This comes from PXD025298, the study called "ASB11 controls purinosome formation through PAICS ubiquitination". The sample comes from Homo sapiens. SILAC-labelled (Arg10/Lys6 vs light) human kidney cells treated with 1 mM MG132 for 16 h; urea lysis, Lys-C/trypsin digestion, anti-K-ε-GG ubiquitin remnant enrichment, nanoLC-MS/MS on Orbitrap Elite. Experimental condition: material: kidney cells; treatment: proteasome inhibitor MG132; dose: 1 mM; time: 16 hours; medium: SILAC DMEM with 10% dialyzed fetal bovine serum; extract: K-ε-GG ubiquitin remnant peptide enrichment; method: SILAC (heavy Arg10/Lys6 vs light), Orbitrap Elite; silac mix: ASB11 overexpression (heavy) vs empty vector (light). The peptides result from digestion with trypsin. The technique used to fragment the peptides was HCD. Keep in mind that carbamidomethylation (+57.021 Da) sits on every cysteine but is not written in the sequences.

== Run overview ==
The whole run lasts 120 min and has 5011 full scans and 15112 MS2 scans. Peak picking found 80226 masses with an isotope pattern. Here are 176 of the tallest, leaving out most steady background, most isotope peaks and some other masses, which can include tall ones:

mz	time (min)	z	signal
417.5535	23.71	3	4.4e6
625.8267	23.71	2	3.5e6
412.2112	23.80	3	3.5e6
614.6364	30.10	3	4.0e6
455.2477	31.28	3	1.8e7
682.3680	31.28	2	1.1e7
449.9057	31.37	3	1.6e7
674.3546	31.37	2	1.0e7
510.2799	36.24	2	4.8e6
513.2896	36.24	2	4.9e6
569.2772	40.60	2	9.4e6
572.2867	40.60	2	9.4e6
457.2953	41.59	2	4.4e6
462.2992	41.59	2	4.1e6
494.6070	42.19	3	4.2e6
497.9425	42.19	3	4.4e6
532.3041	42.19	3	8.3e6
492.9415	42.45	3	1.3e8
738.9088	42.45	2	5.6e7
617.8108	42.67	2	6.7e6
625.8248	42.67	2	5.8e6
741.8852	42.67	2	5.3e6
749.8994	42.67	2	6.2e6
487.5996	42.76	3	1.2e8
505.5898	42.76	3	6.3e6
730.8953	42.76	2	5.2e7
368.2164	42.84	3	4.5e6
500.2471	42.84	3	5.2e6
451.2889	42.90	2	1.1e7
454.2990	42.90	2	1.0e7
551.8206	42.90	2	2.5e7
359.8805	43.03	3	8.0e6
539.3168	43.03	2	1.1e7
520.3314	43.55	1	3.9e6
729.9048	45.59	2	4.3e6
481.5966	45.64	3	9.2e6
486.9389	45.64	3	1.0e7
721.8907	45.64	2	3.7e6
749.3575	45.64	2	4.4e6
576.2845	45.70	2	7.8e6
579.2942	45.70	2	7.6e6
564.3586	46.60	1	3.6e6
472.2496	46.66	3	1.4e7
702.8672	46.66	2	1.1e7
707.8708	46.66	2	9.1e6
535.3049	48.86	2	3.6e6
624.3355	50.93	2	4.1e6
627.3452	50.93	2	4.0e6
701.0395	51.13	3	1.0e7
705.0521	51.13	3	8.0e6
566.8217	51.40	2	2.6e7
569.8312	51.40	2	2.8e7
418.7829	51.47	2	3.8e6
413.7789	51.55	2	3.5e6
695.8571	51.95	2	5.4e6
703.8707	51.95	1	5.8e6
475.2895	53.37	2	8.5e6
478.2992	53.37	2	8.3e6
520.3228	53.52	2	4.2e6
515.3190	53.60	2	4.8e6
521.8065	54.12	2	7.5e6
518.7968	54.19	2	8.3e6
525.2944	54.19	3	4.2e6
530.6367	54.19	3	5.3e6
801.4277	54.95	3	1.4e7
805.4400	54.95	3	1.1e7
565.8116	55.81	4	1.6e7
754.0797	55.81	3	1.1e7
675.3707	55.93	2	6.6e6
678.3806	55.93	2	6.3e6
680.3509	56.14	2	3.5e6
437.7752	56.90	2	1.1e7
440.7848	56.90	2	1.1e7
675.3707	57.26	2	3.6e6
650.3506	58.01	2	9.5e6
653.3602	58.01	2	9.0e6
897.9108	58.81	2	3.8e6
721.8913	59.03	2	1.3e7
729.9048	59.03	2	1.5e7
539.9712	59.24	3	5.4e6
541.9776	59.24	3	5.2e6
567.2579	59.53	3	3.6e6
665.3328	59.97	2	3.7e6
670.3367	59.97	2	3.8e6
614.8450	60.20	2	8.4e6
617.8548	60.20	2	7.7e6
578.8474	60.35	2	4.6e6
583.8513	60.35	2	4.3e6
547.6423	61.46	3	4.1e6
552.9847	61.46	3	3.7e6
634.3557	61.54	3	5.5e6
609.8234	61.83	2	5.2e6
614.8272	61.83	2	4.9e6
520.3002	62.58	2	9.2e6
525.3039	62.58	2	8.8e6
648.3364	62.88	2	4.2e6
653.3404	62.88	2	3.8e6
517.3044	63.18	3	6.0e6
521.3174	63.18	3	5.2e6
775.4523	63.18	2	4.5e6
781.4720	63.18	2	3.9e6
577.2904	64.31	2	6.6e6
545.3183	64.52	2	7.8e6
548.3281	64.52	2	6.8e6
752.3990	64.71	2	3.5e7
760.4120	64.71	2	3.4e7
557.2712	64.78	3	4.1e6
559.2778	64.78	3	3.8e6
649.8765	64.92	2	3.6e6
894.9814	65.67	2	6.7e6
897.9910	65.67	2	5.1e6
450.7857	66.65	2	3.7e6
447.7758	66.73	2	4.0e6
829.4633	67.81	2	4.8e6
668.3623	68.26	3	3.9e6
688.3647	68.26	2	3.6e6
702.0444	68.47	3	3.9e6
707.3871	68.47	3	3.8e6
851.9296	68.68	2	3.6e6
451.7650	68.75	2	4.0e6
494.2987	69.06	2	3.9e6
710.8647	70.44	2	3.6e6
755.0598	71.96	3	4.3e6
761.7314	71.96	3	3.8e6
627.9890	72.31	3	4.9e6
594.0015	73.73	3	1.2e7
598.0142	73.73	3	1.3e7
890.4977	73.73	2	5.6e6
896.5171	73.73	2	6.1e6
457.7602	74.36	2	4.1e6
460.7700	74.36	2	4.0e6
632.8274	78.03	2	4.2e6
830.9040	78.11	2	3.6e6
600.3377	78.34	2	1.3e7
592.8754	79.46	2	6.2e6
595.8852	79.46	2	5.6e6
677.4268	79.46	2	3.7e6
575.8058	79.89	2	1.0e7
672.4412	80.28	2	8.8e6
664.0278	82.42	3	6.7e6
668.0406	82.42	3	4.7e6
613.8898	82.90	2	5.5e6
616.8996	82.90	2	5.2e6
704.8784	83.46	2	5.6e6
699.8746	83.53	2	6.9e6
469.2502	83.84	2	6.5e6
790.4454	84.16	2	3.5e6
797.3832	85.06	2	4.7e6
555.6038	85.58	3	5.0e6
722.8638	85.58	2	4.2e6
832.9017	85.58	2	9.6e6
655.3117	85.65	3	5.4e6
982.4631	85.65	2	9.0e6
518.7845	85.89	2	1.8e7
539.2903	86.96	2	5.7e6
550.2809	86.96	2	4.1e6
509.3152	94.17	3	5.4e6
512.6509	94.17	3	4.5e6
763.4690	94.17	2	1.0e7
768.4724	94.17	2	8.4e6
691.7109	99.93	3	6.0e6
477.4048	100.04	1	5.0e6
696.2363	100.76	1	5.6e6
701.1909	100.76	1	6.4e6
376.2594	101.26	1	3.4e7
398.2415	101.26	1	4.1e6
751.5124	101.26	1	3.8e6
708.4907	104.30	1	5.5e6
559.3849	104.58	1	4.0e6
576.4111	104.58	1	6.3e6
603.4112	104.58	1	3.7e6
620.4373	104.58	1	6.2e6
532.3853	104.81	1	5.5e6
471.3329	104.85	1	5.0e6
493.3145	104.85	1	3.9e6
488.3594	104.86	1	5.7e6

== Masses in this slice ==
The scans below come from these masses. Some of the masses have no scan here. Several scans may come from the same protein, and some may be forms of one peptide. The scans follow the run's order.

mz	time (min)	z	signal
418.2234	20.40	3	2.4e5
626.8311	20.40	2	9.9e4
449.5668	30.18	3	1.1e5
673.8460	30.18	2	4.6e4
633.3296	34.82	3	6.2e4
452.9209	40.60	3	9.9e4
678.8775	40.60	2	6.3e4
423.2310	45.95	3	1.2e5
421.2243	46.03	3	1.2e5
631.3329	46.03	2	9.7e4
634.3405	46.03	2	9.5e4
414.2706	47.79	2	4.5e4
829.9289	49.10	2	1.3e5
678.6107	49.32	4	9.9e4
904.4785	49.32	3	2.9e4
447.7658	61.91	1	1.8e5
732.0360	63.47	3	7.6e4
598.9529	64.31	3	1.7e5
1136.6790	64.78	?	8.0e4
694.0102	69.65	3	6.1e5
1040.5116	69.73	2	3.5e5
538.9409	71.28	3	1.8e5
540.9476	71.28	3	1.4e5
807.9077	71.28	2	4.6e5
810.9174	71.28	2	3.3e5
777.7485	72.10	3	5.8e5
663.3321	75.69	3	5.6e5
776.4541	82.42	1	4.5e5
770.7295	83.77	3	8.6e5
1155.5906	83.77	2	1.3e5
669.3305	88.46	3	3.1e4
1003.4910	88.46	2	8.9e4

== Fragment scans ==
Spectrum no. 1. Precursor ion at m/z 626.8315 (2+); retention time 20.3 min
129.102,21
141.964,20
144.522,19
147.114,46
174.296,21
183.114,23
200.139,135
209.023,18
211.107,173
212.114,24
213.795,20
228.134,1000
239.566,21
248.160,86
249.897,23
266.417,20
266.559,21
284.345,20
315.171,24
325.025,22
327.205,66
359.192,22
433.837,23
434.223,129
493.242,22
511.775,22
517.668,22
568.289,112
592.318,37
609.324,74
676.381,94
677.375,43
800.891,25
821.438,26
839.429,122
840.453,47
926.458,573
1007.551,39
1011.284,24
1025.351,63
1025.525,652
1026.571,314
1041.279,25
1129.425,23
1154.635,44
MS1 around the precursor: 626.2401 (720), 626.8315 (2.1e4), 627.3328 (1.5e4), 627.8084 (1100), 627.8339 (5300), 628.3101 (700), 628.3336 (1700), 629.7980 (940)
Rank 1: VQVSYK(gg)GETK 99%
Marked peaks:
129.10 y1-H2O
147.11 y1
200.14 a2
211.11 b2-NH3
212.11 b2-NH3 13C
228.13 b2
248.16 y2
315.17 internal QVS
327.21 b3
359.19 y3-H2O
434.22 y4
493.24 internal SYK(gg)
568.29 y9-H2O^2
592.32 internal VSYK(gg)
839.43 y6
926.46 y7
1025.53 y8

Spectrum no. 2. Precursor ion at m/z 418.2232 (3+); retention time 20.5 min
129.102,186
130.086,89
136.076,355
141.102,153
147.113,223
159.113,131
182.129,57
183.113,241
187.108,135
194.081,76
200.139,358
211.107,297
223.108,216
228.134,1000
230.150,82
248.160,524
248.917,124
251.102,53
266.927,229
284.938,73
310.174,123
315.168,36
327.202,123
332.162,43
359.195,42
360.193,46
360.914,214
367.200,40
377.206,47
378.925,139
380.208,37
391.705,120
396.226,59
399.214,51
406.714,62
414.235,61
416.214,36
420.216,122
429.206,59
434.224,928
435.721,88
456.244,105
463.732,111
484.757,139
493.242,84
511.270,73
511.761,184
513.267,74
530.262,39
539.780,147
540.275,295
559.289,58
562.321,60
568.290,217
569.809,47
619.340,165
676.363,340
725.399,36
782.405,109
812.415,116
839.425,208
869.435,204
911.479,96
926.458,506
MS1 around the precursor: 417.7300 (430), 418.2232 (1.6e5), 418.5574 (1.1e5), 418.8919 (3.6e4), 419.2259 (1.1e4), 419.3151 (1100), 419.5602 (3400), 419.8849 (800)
The same neutral mass as scan 1, at another charge and at about the same time. Recurring here: scan 1's b2, b3, y1, y2, y4, y6 and y7.
Rank 1: VQVSYK(gg)GETK 99%
Marked peaks:
129.10 y1-H2O
130.09 y1-NH3
136.08 imm. Y
147.11 y1
159.11 internal VS-CO
187.11 internal VS
200.14 a2
211.11 b2-NH3
223.11 internal SY-CO
228.13 b2
230.15 y2-H2O
248.16 y2
251.10 internal SY
310.17 b3-NH3
315.17 internal QVS
327.20 b3
359.20 y3-H2O
377.21 y3
396.23 b4-H2O
414.24 b4
416.21 y4-H2O
420.22 y6^2
429.21 internal K(gg)GE
434.22 y4
463.73 y7^2
493.24 internal SYK(gg)
513.27 y8^2
530.26 internal K(gg)GET
559.29 b5-H2O
568.29 y9-H2O^2
676.36 y5
839.43 y6
926.46 y7

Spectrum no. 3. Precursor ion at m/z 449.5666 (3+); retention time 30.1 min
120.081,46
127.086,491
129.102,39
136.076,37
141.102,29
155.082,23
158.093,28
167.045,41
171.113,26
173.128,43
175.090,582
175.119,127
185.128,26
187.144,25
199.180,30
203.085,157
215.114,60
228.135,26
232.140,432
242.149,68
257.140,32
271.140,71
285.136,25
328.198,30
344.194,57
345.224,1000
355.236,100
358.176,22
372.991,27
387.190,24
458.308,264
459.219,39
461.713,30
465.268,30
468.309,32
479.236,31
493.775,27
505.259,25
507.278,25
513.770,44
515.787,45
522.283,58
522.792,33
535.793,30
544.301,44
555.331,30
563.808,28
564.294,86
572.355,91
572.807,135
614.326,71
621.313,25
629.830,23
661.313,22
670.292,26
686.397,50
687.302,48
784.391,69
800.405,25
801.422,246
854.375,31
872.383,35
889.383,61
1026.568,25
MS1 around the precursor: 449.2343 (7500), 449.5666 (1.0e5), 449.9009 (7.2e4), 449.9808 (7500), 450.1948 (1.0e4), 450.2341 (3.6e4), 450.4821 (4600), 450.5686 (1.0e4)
Rank 1: AMTK(gg)DNNLLGR 99%
Marked peaks:
158.09 y1-NH3
171.11 internal LG
175.09 a2
175.12 y1
203.09 b2
215.11 y2-NH3
228.14 internal NL
232.14 y2
328.20 y3-NH3
344.19 internal TK(gg)
345.22 y3
358.18 internal K(gg)D
458.31 y4
459.22 internal TK(gg)D
513.77 y8-NH3^2
522.28 y8^2
522.79 y8^2 13C
564.29 y9-NH3^2
572.36 y5
572.81 y9^2
686.40 y6
784.39 y7-NH3
801.42 y7
889.38 b7

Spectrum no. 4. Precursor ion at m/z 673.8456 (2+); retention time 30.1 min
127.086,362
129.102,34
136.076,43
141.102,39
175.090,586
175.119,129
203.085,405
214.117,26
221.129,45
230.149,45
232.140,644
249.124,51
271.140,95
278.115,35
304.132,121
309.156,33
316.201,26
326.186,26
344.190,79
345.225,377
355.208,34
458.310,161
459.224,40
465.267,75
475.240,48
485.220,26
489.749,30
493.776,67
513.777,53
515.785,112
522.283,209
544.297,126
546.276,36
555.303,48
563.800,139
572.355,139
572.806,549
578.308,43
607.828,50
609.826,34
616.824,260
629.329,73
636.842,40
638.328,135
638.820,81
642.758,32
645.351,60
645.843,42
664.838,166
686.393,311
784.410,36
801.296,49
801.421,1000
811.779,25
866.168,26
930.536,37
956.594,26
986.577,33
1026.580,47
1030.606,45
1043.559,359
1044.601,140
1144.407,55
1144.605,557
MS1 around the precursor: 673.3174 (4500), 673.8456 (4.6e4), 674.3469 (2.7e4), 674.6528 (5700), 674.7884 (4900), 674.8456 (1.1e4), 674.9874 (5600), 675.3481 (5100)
The same neutral mass as scan 3, in a different charge state and at about the same time. Recurring here: scan 3's y2, y3, y4, y5, y6, y7, y8^2 and y9^2.
Rank 1: AMTK(gg)DNNLLGR 99%
Marked peaks:
175.09 a2
175.12 y1
203.09 b2
232.14 y2
304.13 b3
316.20 internal TK(gg)-CO
326.19 internal TK(gg)-H2O
344.19 internal TK(gg)
345.23 y3
458.31 y4
459.22 internal TK(gg)D
475.24 internal MTK(gg)
522.28 y8^2
546.28 b4
563.80 y9-H2O^2
572.36 y5
572.81 y9^2
629.33 y10-H2O^2
638.33 y10^2
638.82 y10^2 13C
664.84 prec-H2O^2
686.39 y6
801.42 y7
1043.56 y8
1144.61 y9

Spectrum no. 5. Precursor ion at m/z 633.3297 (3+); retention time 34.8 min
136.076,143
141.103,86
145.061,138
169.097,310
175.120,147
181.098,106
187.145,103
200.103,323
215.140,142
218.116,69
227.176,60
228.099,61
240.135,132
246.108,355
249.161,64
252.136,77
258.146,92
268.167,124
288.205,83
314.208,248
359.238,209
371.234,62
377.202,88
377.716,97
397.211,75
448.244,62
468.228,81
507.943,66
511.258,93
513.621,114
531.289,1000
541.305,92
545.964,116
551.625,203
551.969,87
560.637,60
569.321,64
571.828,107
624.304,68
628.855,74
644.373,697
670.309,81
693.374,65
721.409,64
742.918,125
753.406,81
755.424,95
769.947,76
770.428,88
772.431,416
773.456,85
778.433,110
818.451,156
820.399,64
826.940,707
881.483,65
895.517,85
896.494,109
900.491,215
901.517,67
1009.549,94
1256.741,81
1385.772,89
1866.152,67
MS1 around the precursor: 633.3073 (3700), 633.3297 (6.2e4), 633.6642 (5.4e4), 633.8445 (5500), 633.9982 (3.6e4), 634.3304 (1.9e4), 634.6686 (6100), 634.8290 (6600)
Rank 1: SGTPAVENK(gg)QQIGDAIR 99%
Marked peaks:
141.10 internal PA-CO
145.06 b2
169.10 internal PA
175.12 y1
218.12 a3
228.10 b3-H2O
246.11 b3
268.17 internal PAV
288.21 y2
359.24 y3
377.72 y7-H2O^2
397.21 internal PAVE
511.26 internal PAVEN
531.29 y5
551.63 y14^3
551.97 y14^3 13C
571.83 y9^2
624.30 b7-H2O
628.86 y10^2
644.37 y6
693.37 y11^2
755.42 y7-NH3
772.43 y7
778.43 y13^2
826.94 y14^2
900.49 y8

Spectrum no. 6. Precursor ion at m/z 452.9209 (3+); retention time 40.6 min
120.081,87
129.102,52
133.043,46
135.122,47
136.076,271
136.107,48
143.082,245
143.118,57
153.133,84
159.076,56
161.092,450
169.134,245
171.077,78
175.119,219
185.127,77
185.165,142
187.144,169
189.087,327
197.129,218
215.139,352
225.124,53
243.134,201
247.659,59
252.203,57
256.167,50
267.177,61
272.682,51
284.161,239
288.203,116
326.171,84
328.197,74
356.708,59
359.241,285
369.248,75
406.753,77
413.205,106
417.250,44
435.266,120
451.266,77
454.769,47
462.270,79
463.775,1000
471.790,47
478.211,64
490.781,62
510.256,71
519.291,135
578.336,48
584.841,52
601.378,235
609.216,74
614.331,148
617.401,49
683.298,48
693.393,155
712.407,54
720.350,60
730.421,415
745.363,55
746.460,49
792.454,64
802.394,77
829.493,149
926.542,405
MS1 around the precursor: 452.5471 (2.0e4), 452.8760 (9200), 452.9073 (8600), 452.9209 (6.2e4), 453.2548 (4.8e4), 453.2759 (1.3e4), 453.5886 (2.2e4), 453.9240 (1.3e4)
Rank 1: STLEPVEK(gg)ALR 99%
Marked peaks:
161.09 a2
169.13 internal PV-CO
171.08 b2-H2O
175.12 y1
185.13 internal AL
187.14 internal TL-CO
189.09 b2
197.13 internal PV
215.14 internal TL
225.12 internal LE-H2O
243.13 internal LE
284.16 b3-H2O
288.20 y2
326.17 internal EPV
356.71 y5-H2O^2
359.24 y3
413.21 b4-H2O
454.77 y7-H2O^2
463.78 y7^2
510.26 b5-H2O
519.29 y8-H2O^2
584.84 y9^2
601.38 y4
712.41 y5-H2O
730.42 y5
829.49 y6
926.54 y7

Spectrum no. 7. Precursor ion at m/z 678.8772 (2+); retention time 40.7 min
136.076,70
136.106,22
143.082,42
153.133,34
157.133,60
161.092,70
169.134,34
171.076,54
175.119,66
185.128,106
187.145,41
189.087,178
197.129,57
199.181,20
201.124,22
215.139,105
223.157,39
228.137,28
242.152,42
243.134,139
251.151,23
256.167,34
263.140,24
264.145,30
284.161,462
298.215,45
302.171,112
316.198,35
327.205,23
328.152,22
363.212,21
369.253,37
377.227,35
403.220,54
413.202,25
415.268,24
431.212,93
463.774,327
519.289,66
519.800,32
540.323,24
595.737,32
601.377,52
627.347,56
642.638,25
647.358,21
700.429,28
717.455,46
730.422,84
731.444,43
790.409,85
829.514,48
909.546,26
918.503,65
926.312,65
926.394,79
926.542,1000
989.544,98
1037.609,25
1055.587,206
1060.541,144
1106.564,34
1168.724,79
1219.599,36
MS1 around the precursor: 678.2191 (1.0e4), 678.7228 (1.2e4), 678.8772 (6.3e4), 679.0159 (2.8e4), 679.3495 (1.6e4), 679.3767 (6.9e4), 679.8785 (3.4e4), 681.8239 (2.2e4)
Same neutral mass as scan 6, at another charge and at about the same time. Recurring here: that scan's b2, y1, y4, y5, y7 and y7^2.
Rank 1: STLEPVEK(gg)ALR 99%
Marked peaks:
157.13 internal AL-CO
161.09 a2
169.13 internal PV-CO
171.08 b2-H2O
175.12 y1
185.13 internal AL
187.15 internal TL-CO
189.09 b2
197.13 internal PV
215.14 internal TL
243.13 internal LE
284.16 b3-H2O
302.17 b3
403.22 a4
413.20 b4-H2O
431.21 b4
463.77 y7^2
519.29 y8-H2O^2
601.38 y4
730.42 y5
926.54 y7
1055.59 y8

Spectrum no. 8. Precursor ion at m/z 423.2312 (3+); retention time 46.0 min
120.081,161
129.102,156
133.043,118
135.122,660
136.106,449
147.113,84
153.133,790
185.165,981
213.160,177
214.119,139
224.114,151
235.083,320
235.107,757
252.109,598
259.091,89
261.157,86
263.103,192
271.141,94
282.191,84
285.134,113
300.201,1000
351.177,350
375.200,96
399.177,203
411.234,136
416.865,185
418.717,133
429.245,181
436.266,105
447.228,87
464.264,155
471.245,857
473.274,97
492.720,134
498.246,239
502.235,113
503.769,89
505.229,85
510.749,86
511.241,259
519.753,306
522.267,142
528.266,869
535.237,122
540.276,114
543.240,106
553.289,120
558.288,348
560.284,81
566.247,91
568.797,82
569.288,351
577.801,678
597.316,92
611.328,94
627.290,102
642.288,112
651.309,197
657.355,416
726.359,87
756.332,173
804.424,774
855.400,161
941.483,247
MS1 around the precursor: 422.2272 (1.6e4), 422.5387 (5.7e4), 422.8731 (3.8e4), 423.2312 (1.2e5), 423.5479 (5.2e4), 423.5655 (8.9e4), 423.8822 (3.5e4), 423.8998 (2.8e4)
Rank 1: LVNHFVEEFK(+6) 99%
Marked peaks:
120.08 imm. F
135.12 y1-H2O
136.11 y1-NH3
153.13 y1
185.17 a2
213.16 b2
214.12 internal VN
224.11 internal NH-CO
252.11 internal NH
259.09 internal EE
282.19 y2-H2O
285.13 internal HF
300.20 y2
351.18 internal VNH
399.18 internal NHF
411.23 y3-H2O
429.25 y3
436.27 a4
464.26 b4
471.25 y7^2
498.25 internal VNHF
505.23 internal FVEE
519.75 y8-NH3^2
528.27 y8^2
540.28 y4-H2O
558.29 y4
568.80 y9-H2O^2
569.29 y9-NH3^2
577.80 y9^2
611.33 b5
657.36 y5
804.42 y6
941.48 y7

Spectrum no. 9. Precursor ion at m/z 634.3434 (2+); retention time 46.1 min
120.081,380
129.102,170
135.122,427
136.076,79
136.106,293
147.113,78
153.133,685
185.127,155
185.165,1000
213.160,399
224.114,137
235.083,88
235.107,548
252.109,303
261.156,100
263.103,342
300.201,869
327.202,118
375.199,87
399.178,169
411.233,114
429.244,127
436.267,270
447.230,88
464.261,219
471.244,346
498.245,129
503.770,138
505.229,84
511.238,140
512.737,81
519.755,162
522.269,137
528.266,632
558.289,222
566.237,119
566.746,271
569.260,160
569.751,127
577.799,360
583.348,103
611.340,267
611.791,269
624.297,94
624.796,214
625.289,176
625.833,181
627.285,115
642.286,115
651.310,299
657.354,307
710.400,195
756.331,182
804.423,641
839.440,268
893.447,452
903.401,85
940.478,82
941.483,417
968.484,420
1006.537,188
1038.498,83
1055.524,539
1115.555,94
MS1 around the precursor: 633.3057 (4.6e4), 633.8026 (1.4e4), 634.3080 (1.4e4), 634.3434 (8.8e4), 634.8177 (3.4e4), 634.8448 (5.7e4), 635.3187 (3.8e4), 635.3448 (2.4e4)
Same neutral mass as scan 8, at another charge and at about the same time. The peaks in common include that scan's y3, y4, y5, y6, y7, y7^2, y8^2 and y9^2.
Rank 1: LVNHFVEEFK(+6) 99%
Marked peaks:
120.08 imm. F
135.12 y1-H2O
136.11 y1-NH3
153.13 y1
185.17 a2
213.16 b2
224.11 internal NH-CO
252.11 internal NH
300.20 y2
327.20 b3
399.18 internal NHF
411.23 y3-H2O
429.24 y3
436.27 a4
464.26 b4
471.24 y7^2
498.25 internal VNHF
505.23 internal FVEE
519.76 y8-NH3^2
528.27 y8^2
558.29 y4
577.80 y9^2
625.83 prec-NH3^2
657.35 y5
710.40 b6
804.42 y6
839.44 b7
940.48 a8
941.48 y7
968.48 b8
1038.50 y8-NH3
1055.52 y8
1115.56 b9

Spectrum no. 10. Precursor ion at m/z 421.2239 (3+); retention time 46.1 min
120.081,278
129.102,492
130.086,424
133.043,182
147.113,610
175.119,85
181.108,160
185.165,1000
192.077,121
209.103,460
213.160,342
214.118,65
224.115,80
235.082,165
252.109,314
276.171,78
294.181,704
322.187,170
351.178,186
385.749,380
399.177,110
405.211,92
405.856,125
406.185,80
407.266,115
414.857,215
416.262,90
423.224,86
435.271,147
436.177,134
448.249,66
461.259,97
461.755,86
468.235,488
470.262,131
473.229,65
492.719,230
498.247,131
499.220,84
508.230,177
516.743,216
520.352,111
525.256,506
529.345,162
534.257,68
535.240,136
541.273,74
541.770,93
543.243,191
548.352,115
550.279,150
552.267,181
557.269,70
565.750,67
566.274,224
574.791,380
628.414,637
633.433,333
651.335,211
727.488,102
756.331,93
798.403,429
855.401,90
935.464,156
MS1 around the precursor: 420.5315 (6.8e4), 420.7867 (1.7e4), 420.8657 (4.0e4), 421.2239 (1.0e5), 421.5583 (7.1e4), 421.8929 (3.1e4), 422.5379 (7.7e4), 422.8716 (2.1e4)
Relative to scan 8, the neutral mass is about 6.02 Da lighter. The peaks in common include that scan's b2. Shifted by that mass: scan 8's y1 to 147.11, y2 to 294.18, y3 to 423.22, y4 to 552.27, y5 to 651.34.
Rank 1: LVNHFVEEFK 99%
Marked peaks:
120.08 imm. F
129.10 y1-H2O
130.09 y1-NH3
147.11 y1
185.17 a2
213.16 b2
214.12 internal VN
224.12 internal NH-CO
252.11 internal NH
276.17 y2-H2O
294.18 y2
351.18 internal VNH
399.18 internal NHF
405.21 y3-H2O
423.22 y3
468.24 y7^2
498.25 internal VNHF
516.74 y8-NH3^2
525.26 y8^2
534.26 y4-H2O
535.24 y4-NH3
552.27 y4
566.27 y9-NH3^2
574.79 y9^2
651.34 y5
798.40 y6
935.46 y7

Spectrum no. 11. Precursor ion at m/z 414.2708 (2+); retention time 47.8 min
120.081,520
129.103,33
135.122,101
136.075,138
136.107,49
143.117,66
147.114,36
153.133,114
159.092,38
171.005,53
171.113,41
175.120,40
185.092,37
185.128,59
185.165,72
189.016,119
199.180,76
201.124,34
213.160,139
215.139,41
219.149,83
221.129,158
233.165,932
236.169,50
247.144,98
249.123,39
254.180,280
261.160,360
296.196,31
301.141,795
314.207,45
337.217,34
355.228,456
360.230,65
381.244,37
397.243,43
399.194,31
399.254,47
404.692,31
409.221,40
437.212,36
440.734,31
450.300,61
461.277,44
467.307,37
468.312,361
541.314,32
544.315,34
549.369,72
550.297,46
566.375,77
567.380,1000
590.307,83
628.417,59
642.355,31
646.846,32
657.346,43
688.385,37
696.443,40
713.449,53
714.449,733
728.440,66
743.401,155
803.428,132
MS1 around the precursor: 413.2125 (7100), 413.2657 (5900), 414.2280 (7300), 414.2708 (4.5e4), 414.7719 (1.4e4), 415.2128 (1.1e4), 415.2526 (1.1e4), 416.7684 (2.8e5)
Rank 1: LFVLTTK(+6) 99%
Marked peaks:
120.08 imm. F
135.12 y1-H2O
136.11 y1-NH3
153.13 y1
185.17 internal VL-CO
213.16 internal VL
215.14 internal LT
219.15 internal FV-CO
233.17 a2
236.17 y2-H2O
247.14 internal FV
254.18 y2
261.16 b2
296.20 internal VLT-H2O
314.21 internal VLT
337.22 y3-H2O
355.23 y3
360.23 b3
450.30 y4-H2O
461.28 internal FVLT
468.31 y4
549.37 y5-H2O
567.38 y5
696.44 y6-H2O
714.45 y6

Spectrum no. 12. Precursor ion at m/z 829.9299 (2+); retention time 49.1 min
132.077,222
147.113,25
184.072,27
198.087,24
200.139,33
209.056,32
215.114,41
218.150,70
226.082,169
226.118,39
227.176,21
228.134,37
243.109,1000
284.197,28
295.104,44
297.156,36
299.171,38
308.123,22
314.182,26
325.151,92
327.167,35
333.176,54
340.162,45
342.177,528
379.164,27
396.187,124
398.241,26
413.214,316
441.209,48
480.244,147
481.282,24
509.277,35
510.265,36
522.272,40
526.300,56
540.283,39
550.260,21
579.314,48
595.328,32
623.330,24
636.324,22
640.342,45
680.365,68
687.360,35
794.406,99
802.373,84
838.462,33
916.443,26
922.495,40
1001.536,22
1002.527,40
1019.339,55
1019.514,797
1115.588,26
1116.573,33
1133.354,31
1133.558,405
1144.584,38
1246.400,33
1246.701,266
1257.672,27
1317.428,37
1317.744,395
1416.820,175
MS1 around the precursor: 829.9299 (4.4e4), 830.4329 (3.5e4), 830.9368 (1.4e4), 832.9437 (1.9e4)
Rank 1: NQVALNPQNTVFDAK 99%
Marked peaks:
147.11 y1
200.14 y2-H2O
215.11 a2
218.15 y2
226.08 b2-NH3
226.12 internal PQ
228.13 internal QV
243.11 b2
284.20 internal VAL
299.17 internal QVA
314.18 a3
325.15 b3-NH3
333.18 y3
340.16 internal NPQ
342.18 b3
396.19 b4-NH3
398.24 internal VALN
413.21 b4
441.21 internal PQNT
480.24 y4
509.28 b5-NH3
510.27 y9^2
526.30 b5
540.28 internal PQNTV
579.31 y5
640.34 b6
680.37 y6
794.41 y7
1019.51 y9
1133.56 y10

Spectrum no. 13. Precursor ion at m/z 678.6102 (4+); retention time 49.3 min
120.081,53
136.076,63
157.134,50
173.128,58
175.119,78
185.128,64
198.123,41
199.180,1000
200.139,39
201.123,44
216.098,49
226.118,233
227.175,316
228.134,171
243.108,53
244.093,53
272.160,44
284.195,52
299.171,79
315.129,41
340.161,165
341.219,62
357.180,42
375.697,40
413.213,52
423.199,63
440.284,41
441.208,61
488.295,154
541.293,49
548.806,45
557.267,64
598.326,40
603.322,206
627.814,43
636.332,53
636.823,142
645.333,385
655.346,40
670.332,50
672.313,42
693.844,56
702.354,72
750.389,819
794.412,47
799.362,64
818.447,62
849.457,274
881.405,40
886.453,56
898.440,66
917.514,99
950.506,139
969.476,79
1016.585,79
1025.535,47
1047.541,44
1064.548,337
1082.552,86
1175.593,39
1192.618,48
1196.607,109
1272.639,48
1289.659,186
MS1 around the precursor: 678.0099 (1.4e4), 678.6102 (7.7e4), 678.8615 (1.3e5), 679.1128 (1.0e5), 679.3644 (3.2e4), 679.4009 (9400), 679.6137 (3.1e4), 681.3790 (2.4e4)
Rank 1: LIGDAAK(gg)NQVALNPQNTVFDAK(gg)R 85% / other 15%
Marked peaks:
120.08 imm. F
157.13 internal AL-CO
173.13 internal TV-CO
175.12 y1
185.13 internal AL
198.12 internal PQ-CO
199.18 a2
200.14 internal QV-CO
201.12 internal TV
216.10 internal NT
226.12 internal PQ
227.18 b2
228.13 internal QV
243.11 internal NQ
244.09 internal GDA
284.20 b3
299.17 internal QVA
315.13 internal GDAA
340.16 internal NPQ
357.18 internal IGDA
375.70 y5^2
413.21 internal NQVA
441.21 internal PQNT
488.30 y3
541.29 b6
598.33 b11^2
603.32 y4
636.33 y10-H2O^2
636.82 y10-NH3^2
645.33 y10^2
693.84 y11-NH3^2
702.35 y11^2
750.39 y5
794.41 y13^2
849.46 y6
950.51 y7
1025.54 b9
1064.55 y8
1192.62 y9
1272.64 y10-NH3
1289.66 y10

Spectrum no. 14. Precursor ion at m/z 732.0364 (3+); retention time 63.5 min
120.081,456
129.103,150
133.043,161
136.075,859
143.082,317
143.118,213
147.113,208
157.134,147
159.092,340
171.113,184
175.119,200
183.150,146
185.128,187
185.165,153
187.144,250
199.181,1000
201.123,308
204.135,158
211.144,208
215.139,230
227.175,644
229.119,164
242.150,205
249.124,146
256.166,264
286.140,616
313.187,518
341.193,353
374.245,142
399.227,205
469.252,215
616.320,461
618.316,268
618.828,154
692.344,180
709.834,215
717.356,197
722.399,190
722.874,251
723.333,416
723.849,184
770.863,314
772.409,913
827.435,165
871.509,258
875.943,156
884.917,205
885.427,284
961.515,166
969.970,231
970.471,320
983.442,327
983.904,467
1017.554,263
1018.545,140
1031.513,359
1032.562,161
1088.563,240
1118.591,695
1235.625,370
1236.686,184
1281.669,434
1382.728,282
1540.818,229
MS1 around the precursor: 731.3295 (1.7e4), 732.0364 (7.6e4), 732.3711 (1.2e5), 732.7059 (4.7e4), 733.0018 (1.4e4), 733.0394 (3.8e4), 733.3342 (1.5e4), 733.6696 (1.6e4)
Rank 1: AAIGIDLGTTYSCVGVFQHGK 99%
Marked peaks:
120.08 imm. F
129.10 y1-H2O
133.04 imm. C(cam)
136.08 imm. Y
143.08 b2
147.11 y1
204.14 y2
242.15 internal AIG
256.17 b3
286.14 internal GID
313.19 b4
341.19 y3
399.23 internal IGID
469.25 y4
616.32 y5
770.86 y14^2
772.41 y7
884.92 y16^2
885.43 y16^2 13C
969.97 y18^2
970.47 y18^2 13C
1031.51 y9

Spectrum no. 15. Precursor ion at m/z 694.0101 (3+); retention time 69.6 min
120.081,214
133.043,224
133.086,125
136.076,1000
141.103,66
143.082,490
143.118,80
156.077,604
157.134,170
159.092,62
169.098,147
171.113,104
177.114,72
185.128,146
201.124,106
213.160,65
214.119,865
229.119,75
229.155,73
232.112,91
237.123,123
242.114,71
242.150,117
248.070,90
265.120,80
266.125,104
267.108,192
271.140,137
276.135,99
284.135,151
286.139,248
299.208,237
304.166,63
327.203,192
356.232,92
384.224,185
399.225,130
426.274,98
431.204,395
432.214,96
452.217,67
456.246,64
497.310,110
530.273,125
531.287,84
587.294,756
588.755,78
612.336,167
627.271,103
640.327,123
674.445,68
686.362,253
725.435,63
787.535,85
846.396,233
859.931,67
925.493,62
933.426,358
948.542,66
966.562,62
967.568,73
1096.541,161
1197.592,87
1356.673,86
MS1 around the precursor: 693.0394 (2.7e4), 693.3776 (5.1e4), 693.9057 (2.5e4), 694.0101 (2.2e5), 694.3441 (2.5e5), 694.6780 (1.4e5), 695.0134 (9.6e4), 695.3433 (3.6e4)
Rank 1: AAAIGIDLGTTYSCVGVFQH 99%
Marked peaks:
120.08 imm. F
133.04 imm. C(cam)
136.08 imm. Y
143.08 b2
143.12 internal IG-CO
156.08 y1
157.13 internal AI-CO
171.11 internal IG
185.13 internal AI
201.12 internal ID-CO
214.12 b3
229.12 internal ID
237.12 internal TY-CO
242.15 internal AIG
248.07 internal SC
265.12 internal TY
266.13 y2-H2O
267.11 y2-NH3
276.14 internal FQ
284.14 y2
286.14 internal GID
299.21 a4
304.17 internal GVF
327.20 b4
356.23 a5
384.22 b5
399.23 internal IGID
431.20 y3
432.21 y3 13C
497.31 b6
530.27 y4
587.29 y5
612.34 b7
686.36 y6
846.40 y7
933.43 y8

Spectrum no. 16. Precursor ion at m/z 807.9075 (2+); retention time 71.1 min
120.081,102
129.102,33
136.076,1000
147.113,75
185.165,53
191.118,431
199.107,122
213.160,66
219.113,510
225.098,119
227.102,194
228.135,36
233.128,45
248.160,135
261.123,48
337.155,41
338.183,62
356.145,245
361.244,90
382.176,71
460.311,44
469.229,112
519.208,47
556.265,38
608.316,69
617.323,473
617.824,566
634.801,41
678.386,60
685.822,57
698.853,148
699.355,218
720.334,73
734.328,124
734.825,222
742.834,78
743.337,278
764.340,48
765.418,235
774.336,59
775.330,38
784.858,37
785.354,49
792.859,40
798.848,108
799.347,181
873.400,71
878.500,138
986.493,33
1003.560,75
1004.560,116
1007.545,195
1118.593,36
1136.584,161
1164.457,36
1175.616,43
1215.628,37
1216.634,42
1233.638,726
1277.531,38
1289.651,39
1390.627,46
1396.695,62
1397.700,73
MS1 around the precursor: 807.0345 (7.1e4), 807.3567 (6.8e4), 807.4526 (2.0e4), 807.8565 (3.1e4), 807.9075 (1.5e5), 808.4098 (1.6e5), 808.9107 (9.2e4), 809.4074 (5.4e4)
Rank 1: AFYPEEISSMVLTK 99%
Marked peaks:
120.08 imm. F
129.10 y1-H2O
136.08 imm. Y
147.11 y1
185.17 internal VL-CO
191.12 a2
199.11 internal PE-CO
213.16 internal VL
219.11 b2
227.10 internal PE
233.13 internal YP-CO
248.16 y2
261.12 internal YP
356.15 internal PEE
361.24 y3
382.18 b3
460.31 y4
469.23 internal PEEI
519.21 internal YPEE
556.27 internal PEEIS
608.32 y11-H2O^2
617.32 y11^2
617.82 y11^2 13C
678.39 y6
698.85 y12^2
699.36 y12^2 13C
765.42 y7
878.50 y8
1007.55 y9
1136.58 y10
1215.63 y11-H2O
1216.63 y11-H2O 13C
1233.64 y11
1396.70 y12
1397.70 y12 13C

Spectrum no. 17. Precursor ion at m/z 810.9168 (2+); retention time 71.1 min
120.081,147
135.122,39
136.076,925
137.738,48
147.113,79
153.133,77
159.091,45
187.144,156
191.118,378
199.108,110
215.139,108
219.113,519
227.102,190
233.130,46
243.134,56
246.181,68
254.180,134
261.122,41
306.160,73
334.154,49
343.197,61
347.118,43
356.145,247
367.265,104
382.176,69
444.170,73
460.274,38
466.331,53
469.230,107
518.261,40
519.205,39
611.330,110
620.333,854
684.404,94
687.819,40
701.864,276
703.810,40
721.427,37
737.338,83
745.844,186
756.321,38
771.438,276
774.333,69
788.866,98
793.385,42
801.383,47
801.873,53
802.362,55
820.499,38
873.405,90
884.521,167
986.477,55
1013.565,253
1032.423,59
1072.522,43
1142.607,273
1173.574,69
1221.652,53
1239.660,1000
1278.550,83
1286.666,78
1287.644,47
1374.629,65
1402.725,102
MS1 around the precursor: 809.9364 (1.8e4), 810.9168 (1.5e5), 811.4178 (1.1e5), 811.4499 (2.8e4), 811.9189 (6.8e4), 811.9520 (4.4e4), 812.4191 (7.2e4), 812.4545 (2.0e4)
Compared with scan 16, this peptide measures about 6.02 Da heavier. The peaks in common include scan 16's b2 and b3. Moved by the same mass: that scan's y1 to 153.13, y2 to 254.18, y3 to 367.27, y4 to 466.33, y6 to 684.40.
Rank 1: AFYPEEISSMVLTK(+6) 99%
Marked peaks:
120.08 imm. F
135.12 y1-H2O
136.08 imm. Y
153.13 y1
187.14 internal LT-CO
191.12 a2
199.11 internal PE-CO
215.14 internal LT
219.11 b2
227.10 internal PE
233.13 internal YP-CO
243.13 internal EI
254.18 y2
261.12 internal YP
356.15 internal PEE
367.27 y3
382.18 b3
466.33 y4
469.23 internal PEEI
519.21 internal YPEE
611.33 y11-H2O^2
620.33 y11^2
684.40 y6
701.86 y12^2
771.44 y7
884.52 y8
1013.57 y9
1142.61 y10
1221.65 y11-H2O
1239.66 y11
1402.73 y12

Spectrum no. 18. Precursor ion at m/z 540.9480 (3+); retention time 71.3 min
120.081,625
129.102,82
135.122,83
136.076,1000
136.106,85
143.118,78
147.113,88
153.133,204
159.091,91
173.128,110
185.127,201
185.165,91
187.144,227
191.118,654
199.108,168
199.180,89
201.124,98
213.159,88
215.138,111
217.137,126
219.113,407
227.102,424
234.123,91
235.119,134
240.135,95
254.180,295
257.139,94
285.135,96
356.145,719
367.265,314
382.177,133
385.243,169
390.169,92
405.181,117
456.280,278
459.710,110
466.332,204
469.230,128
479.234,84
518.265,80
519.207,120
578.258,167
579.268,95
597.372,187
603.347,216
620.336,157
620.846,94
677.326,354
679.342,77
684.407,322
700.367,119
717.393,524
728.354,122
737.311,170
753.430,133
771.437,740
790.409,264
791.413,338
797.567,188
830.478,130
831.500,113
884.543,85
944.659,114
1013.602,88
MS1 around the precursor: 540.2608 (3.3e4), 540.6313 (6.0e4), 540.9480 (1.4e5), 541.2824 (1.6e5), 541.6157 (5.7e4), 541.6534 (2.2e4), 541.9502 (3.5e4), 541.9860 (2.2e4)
The same neutral mass as scan 17, in a different charge state and at about the same time. The peaks in common include that scan's b3, y1, y2, y3, y4, y6, y7 and y11^2.
Rank 1: AFYPEEISSMVLTK(+6) 99%
Marked peaks:
120.08 imm. F
135.12 y1-H2O
136.08 imm. Y
136.11 y1-NH3
153.13 y1
173.13 internal IS-CO
185.17 internal VL-CO
187.14 internal LT-CO
191.12 a2
199.11 internal PE-CO
201.12 internal IS
213.16 internal VL
215.14 internal LT
219.11 b2
227.10 internal PE
254.18 y2
356.15 internal PEE
367.27 y3
382.18 b3
390.17 internal YPE
405.18 internal SSMV
466.33 y4
469.23 internal PEEI
479.23 b4
519.21 internal YPEE
597.37 y5
620.34 y11^2
620.85 y11^2 13C
684.41 y6
737.31 b6
753.43 y7-H2O
771.44 y7

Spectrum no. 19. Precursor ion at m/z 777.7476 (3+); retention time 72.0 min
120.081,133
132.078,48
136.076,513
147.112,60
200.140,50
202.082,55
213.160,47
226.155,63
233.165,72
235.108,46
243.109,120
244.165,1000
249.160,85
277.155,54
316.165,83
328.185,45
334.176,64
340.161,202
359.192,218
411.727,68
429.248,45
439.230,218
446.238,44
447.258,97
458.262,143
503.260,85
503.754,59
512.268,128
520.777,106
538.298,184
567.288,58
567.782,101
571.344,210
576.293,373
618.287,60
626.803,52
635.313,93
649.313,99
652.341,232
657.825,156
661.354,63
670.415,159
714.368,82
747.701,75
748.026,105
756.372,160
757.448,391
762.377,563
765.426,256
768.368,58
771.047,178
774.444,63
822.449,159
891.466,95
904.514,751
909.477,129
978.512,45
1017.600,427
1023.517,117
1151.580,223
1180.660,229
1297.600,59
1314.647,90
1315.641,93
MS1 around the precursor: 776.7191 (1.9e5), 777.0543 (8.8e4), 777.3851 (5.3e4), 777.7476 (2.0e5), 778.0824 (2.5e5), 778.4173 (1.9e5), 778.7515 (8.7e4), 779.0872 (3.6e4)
Rank 1: TTHVVNLGSNQYLFSVIVDPK 99%
Marked peaks:
120.08 imm. F
136.08 imm. Y
147.11 y1
202.08 internal SN
213.16 internal VI
226.16 y2-H2O
235.11 internal FS
243.11 internal NQ
244.17 y2
249.16 internal YL-CO
277.16 internal YL
316.17 internal FSV-H2O
328.19 internal IVD
334.18 internal FSV
340.16 b3
359.19 y3
411.73 b8^2
439.23 b4
446.24 b9-H2O^2
447.26 internal LFSV
458.26 y4
503.26 b10-H2O^2
503.75 b10-NH3^2
512.27 b10^2
538.30 b5
567.29 b11-H2O^2
567.78 b11-NH3^2
571.34 y5
576.29 b11^2
635.31 b6-NH3
649.31 b12-NH3^2
652.34 b6
657.83 b12^2
670.42 y6
714.37 b13^2
757.45 y7
765.43 b7
822.45 b8
891.47 b9-H2O
904.51 y8
909.48 b9
978.51 b18-NH3^2
1017.60 y9
1023.52 b10
1151.58 b11
1180.66 y10
1314.65 b12
1315.64 b12 13C

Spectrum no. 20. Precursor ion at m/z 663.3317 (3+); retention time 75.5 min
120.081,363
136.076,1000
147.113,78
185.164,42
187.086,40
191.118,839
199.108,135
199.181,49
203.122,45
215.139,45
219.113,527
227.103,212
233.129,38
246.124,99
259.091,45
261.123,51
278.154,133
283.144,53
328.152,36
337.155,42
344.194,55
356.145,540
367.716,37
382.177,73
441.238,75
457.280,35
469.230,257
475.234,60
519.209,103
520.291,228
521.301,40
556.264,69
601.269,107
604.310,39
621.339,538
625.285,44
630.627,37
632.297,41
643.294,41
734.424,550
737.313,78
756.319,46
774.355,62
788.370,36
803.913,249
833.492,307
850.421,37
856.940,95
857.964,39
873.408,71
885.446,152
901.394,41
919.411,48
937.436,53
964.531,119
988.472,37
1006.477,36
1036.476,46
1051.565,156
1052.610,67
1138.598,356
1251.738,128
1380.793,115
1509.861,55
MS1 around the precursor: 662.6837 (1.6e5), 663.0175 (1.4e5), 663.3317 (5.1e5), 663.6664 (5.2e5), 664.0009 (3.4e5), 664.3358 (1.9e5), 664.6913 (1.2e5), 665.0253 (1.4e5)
Compared with scan 16, the neutral mass is about 373.17 Da heavier. Shared peaks include scan 16's b2, b3 and y1. Moved by the same mass: that scan's y2 to 621.34 (y4 here), y3 to 734.42 (y5 here), y4 to 833.49 (y6 here), y6 to 1051.57 (y8 here), y7 to 1138.60 (y9 here).
Rank 1: AFYPEEISSMVLTK(gg)MK 99%
Marked peaks:
120.08 imm. F
136.08 imm. Y
147.11 y1
191.12 a2
199.11 internal PE-CO
215.14 internal LT
219.11 b2
227.10 internal PE
233.13 internal YP-CO
259.09 internal EE
261.12 internal YP
278.15 y2
344.19 internal TK(gg)
356.15 internal PEE
367.72 y5^2
382.18 b3
457.28 internal LTK(gg)
469.23 internal PEEI
475.23 internal TK(gg)M
519.21 internal YPEE
520.29 y3
521.30 y3 13C
556.26 internal PEEIS
604.31 y4-NH3
621.34 y4
643.29 internal PEEISS
734.42 y5
737.31 b6
803.91 y13^2
833.49 y6
885.45 y14^2
937.44 b8
964.53 y7
1051.57 y8
1138.60 y9

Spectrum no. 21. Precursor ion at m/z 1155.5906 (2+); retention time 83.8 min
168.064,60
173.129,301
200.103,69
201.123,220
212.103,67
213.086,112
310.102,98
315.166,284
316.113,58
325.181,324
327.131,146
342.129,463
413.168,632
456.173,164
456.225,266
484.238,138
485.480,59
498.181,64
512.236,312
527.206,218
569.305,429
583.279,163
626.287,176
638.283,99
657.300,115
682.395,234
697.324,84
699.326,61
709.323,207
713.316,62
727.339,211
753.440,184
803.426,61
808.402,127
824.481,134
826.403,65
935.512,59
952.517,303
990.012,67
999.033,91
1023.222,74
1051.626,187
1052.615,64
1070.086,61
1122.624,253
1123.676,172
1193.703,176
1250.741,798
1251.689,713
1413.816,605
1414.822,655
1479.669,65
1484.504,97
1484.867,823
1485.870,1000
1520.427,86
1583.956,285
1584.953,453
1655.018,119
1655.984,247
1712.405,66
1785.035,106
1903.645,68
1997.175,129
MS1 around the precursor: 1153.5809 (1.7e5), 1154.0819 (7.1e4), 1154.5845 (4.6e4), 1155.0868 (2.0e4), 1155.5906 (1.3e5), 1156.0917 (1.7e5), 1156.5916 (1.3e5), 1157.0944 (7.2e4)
Rank 1: SINPDEAVAYGAAVQAAILMGDK(+6) 99%
Marked peaks:
173.13 a2
200.10 internal GAA
201.12 b2
315.17 b3
316.11 internal DEA
325.18 y3
327.13 internal NPD
342.13 internal PDE
413.17 internal PDEA
456.17 internal NPDE
456.23 y4
512.24 internal PDEAV
569.31 y5
583.28 internal PDEAVA
638.28 b6-H2O
682.40 y6
699.33 a7
709.32 b7-H2O
727.34 b7
753.44 y7
808.40 b8-H2O
824.48 y8
826.40 b8
935.51 y9-NH3
952.52 y9
990.01 y20-NH3^2
1051.63 y10
1052.62 y10 13C
1122.62 y11
1193.70 y12
1250.74 y13
1413.82 y14
1414.82 y14 13C

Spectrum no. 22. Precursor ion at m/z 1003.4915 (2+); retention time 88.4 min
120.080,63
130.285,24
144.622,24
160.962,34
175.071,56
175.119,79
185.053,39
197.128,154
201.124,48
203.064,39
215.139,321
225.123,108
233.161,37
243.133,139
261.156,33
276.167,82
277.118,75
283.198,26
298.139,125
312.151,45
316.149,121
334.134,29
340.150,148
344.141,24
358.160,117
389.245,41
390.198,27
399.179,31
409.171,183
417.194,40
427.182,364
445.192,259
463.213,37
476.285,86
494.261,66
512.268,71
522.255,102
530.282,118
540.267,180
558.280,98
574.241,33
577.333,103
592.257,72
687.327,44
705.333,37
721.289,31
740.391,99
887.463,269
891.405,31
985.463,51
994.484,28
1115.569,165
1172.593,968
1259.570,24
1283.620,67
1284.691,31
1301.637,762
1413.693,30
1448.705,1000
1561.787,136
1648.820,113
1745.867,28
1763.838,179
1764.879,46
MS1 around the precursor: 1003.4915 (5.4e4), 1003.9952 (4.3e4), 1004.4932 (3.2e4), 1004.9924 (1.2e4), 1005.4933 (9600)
Rank 1: EIDSLFEGIDFYTSITR 99%
Marked peaks:
120.08 imm. F
175.07 internal DS-CO
175.12 y1
185.05 internal DS-H2O
201.12 internal SL
203.06 internal DS
215.14 a2
225.12 b2-H2O
233.16 internal LF-CO
243.13 b2
261.16 internal LF
276.17 y2
277.12 internal FE
298.14 internal IDS-H2O
316.15 internal IDS
334.13 internal FEG
340.15 b3-H2O
358.16 b3
389.25 y3
390.20 internal LFE
417.19 a4
427.18 b4-H2O
445.19 b4
463.21 internal DSLF
476.29 y4
530.28 a5
540.27 b5-H2O
558.28 b5
577.33 y5
687.33 b6-H2O
740.39 y6
887.46 y7
891.41 b8
985.46 y8-NH3
994.48 prec-H2O^2
1115.57 y9
1172.59 y10
1283.62 y11-H2O
1301.64 y11
1448.71 y12
1561.79 y13
1648.82 y14
1763.84 y15

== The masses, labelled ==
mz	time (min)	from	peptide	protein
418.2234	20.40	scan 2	VQVSYK(gg)GETK	HSPA1A
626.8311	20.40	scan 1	VQVSYK(gg)GETK	HSPA1A
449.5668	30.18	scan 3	AMTK(gg)DNNLLGR	HSPA1A (or a close relative)
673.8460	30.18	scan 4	AMTK(gg)DNNLLGR	HSPA1A (or a close relative)
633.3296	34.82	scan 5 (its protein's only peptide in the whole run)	SGTPAVENK(gg)QQIGDAIR	PLK2 (rests on one peptide)
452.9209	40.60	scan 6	STLEPVEK(gg)ALR	HSPA1A (or a close relative)
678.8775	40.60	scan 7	STLEPVEK(gg)ALR	HSPA1A (or a close relative)
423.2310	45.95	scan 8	LVNHFVEEFK(+6)	HSPA1A
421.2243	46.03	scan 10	LVNHFVEEFK	HSPA1A
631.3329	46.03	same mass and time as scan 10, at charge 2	LVNHFVEEFK	HSPA1A
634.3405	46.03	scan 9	LVNHFVEEFK(+6)	HSPA1A
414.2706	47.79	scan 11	LFVLTTK(+6)	NUDCD1
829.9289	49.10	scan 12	NQVALNPQNTVFDAK	HSPA1A
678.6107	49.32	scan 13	LIGDAAK(gg)NQVALNPQNTVFDAK(gg)R	HSPA1A
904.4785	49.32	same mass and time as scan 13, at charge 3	LIGDAAK(gg)NQVALNPQNTVFDAK(gg)R	HSPA1A
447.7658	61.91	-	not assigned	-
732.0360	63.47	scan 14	AAIGIDLGTTYSCVGVFQHGK	HSPA1A
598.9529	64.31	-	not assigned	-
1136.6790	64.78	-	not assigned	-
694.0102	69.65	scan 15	AAAIGIDLGTTYSCVGVFQH	HSPA1A
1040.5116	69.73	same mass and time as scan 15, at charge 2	AAAIGIDLGTTYSCVGVFQH	HSPA1A
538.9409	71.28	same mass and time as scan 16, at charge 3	AFYPEEISSMVLTK	HSPA1A (or a close relative)
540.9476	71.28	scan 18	AFYPEEISSMVLTK(+6)	HSPA1A (or a close relative)
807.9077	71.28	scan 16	AFYPEEISSMVLTK	HSPA1A (or a close relative)
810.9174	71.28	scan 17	AFYPEEISSMVLTK(+6)	HSPA1A (or a close relative)
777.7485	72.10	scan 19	TTHVVNLGSNQYLFSVIVDPK	NUDCD1
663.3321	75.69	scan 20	AFYPEEISSMVLTK(gg)MK	HSPA1A
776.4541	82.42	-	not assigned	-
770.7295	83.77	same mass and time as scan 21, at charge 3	SINPDEAVAYGAAVQAAILMGDK(+6)	HSPA1A (or a close relative)
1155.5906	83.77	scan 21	SINPDEAVAYGAAVQAAILMGDK(+6)	HSPA1A (or a close relative)
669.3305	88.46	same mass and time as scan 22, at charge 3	EIDSLFEGIDFYTSITR	HSPA1A
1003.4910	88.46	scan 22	EIDSLFEGIDFYTSITR	HSPA1A

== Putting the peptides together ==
- Scans 1, 2, 3, 4, 6, 7, 8, 9, 10, 12, 13, 14, 15, 16, 17, 18, 20, 21 and 22: 12 peptides of Heat shock 70 kDa protein 1A (HSPA1A, P0DMV8). These scans cover residues 4-25, 50-72, 103-128, 237-246, 283-299, 312-322, 362-384 and 448-458 of its 641 residues. 4 of the peptides could also come from a close relative.
- Scans 11 and 19: 2 peptides of NudC domain-containing protein 1 (NUDCD1, Q96RS6). These scans cover residues 430-450 and 566-572 of its 583 residues.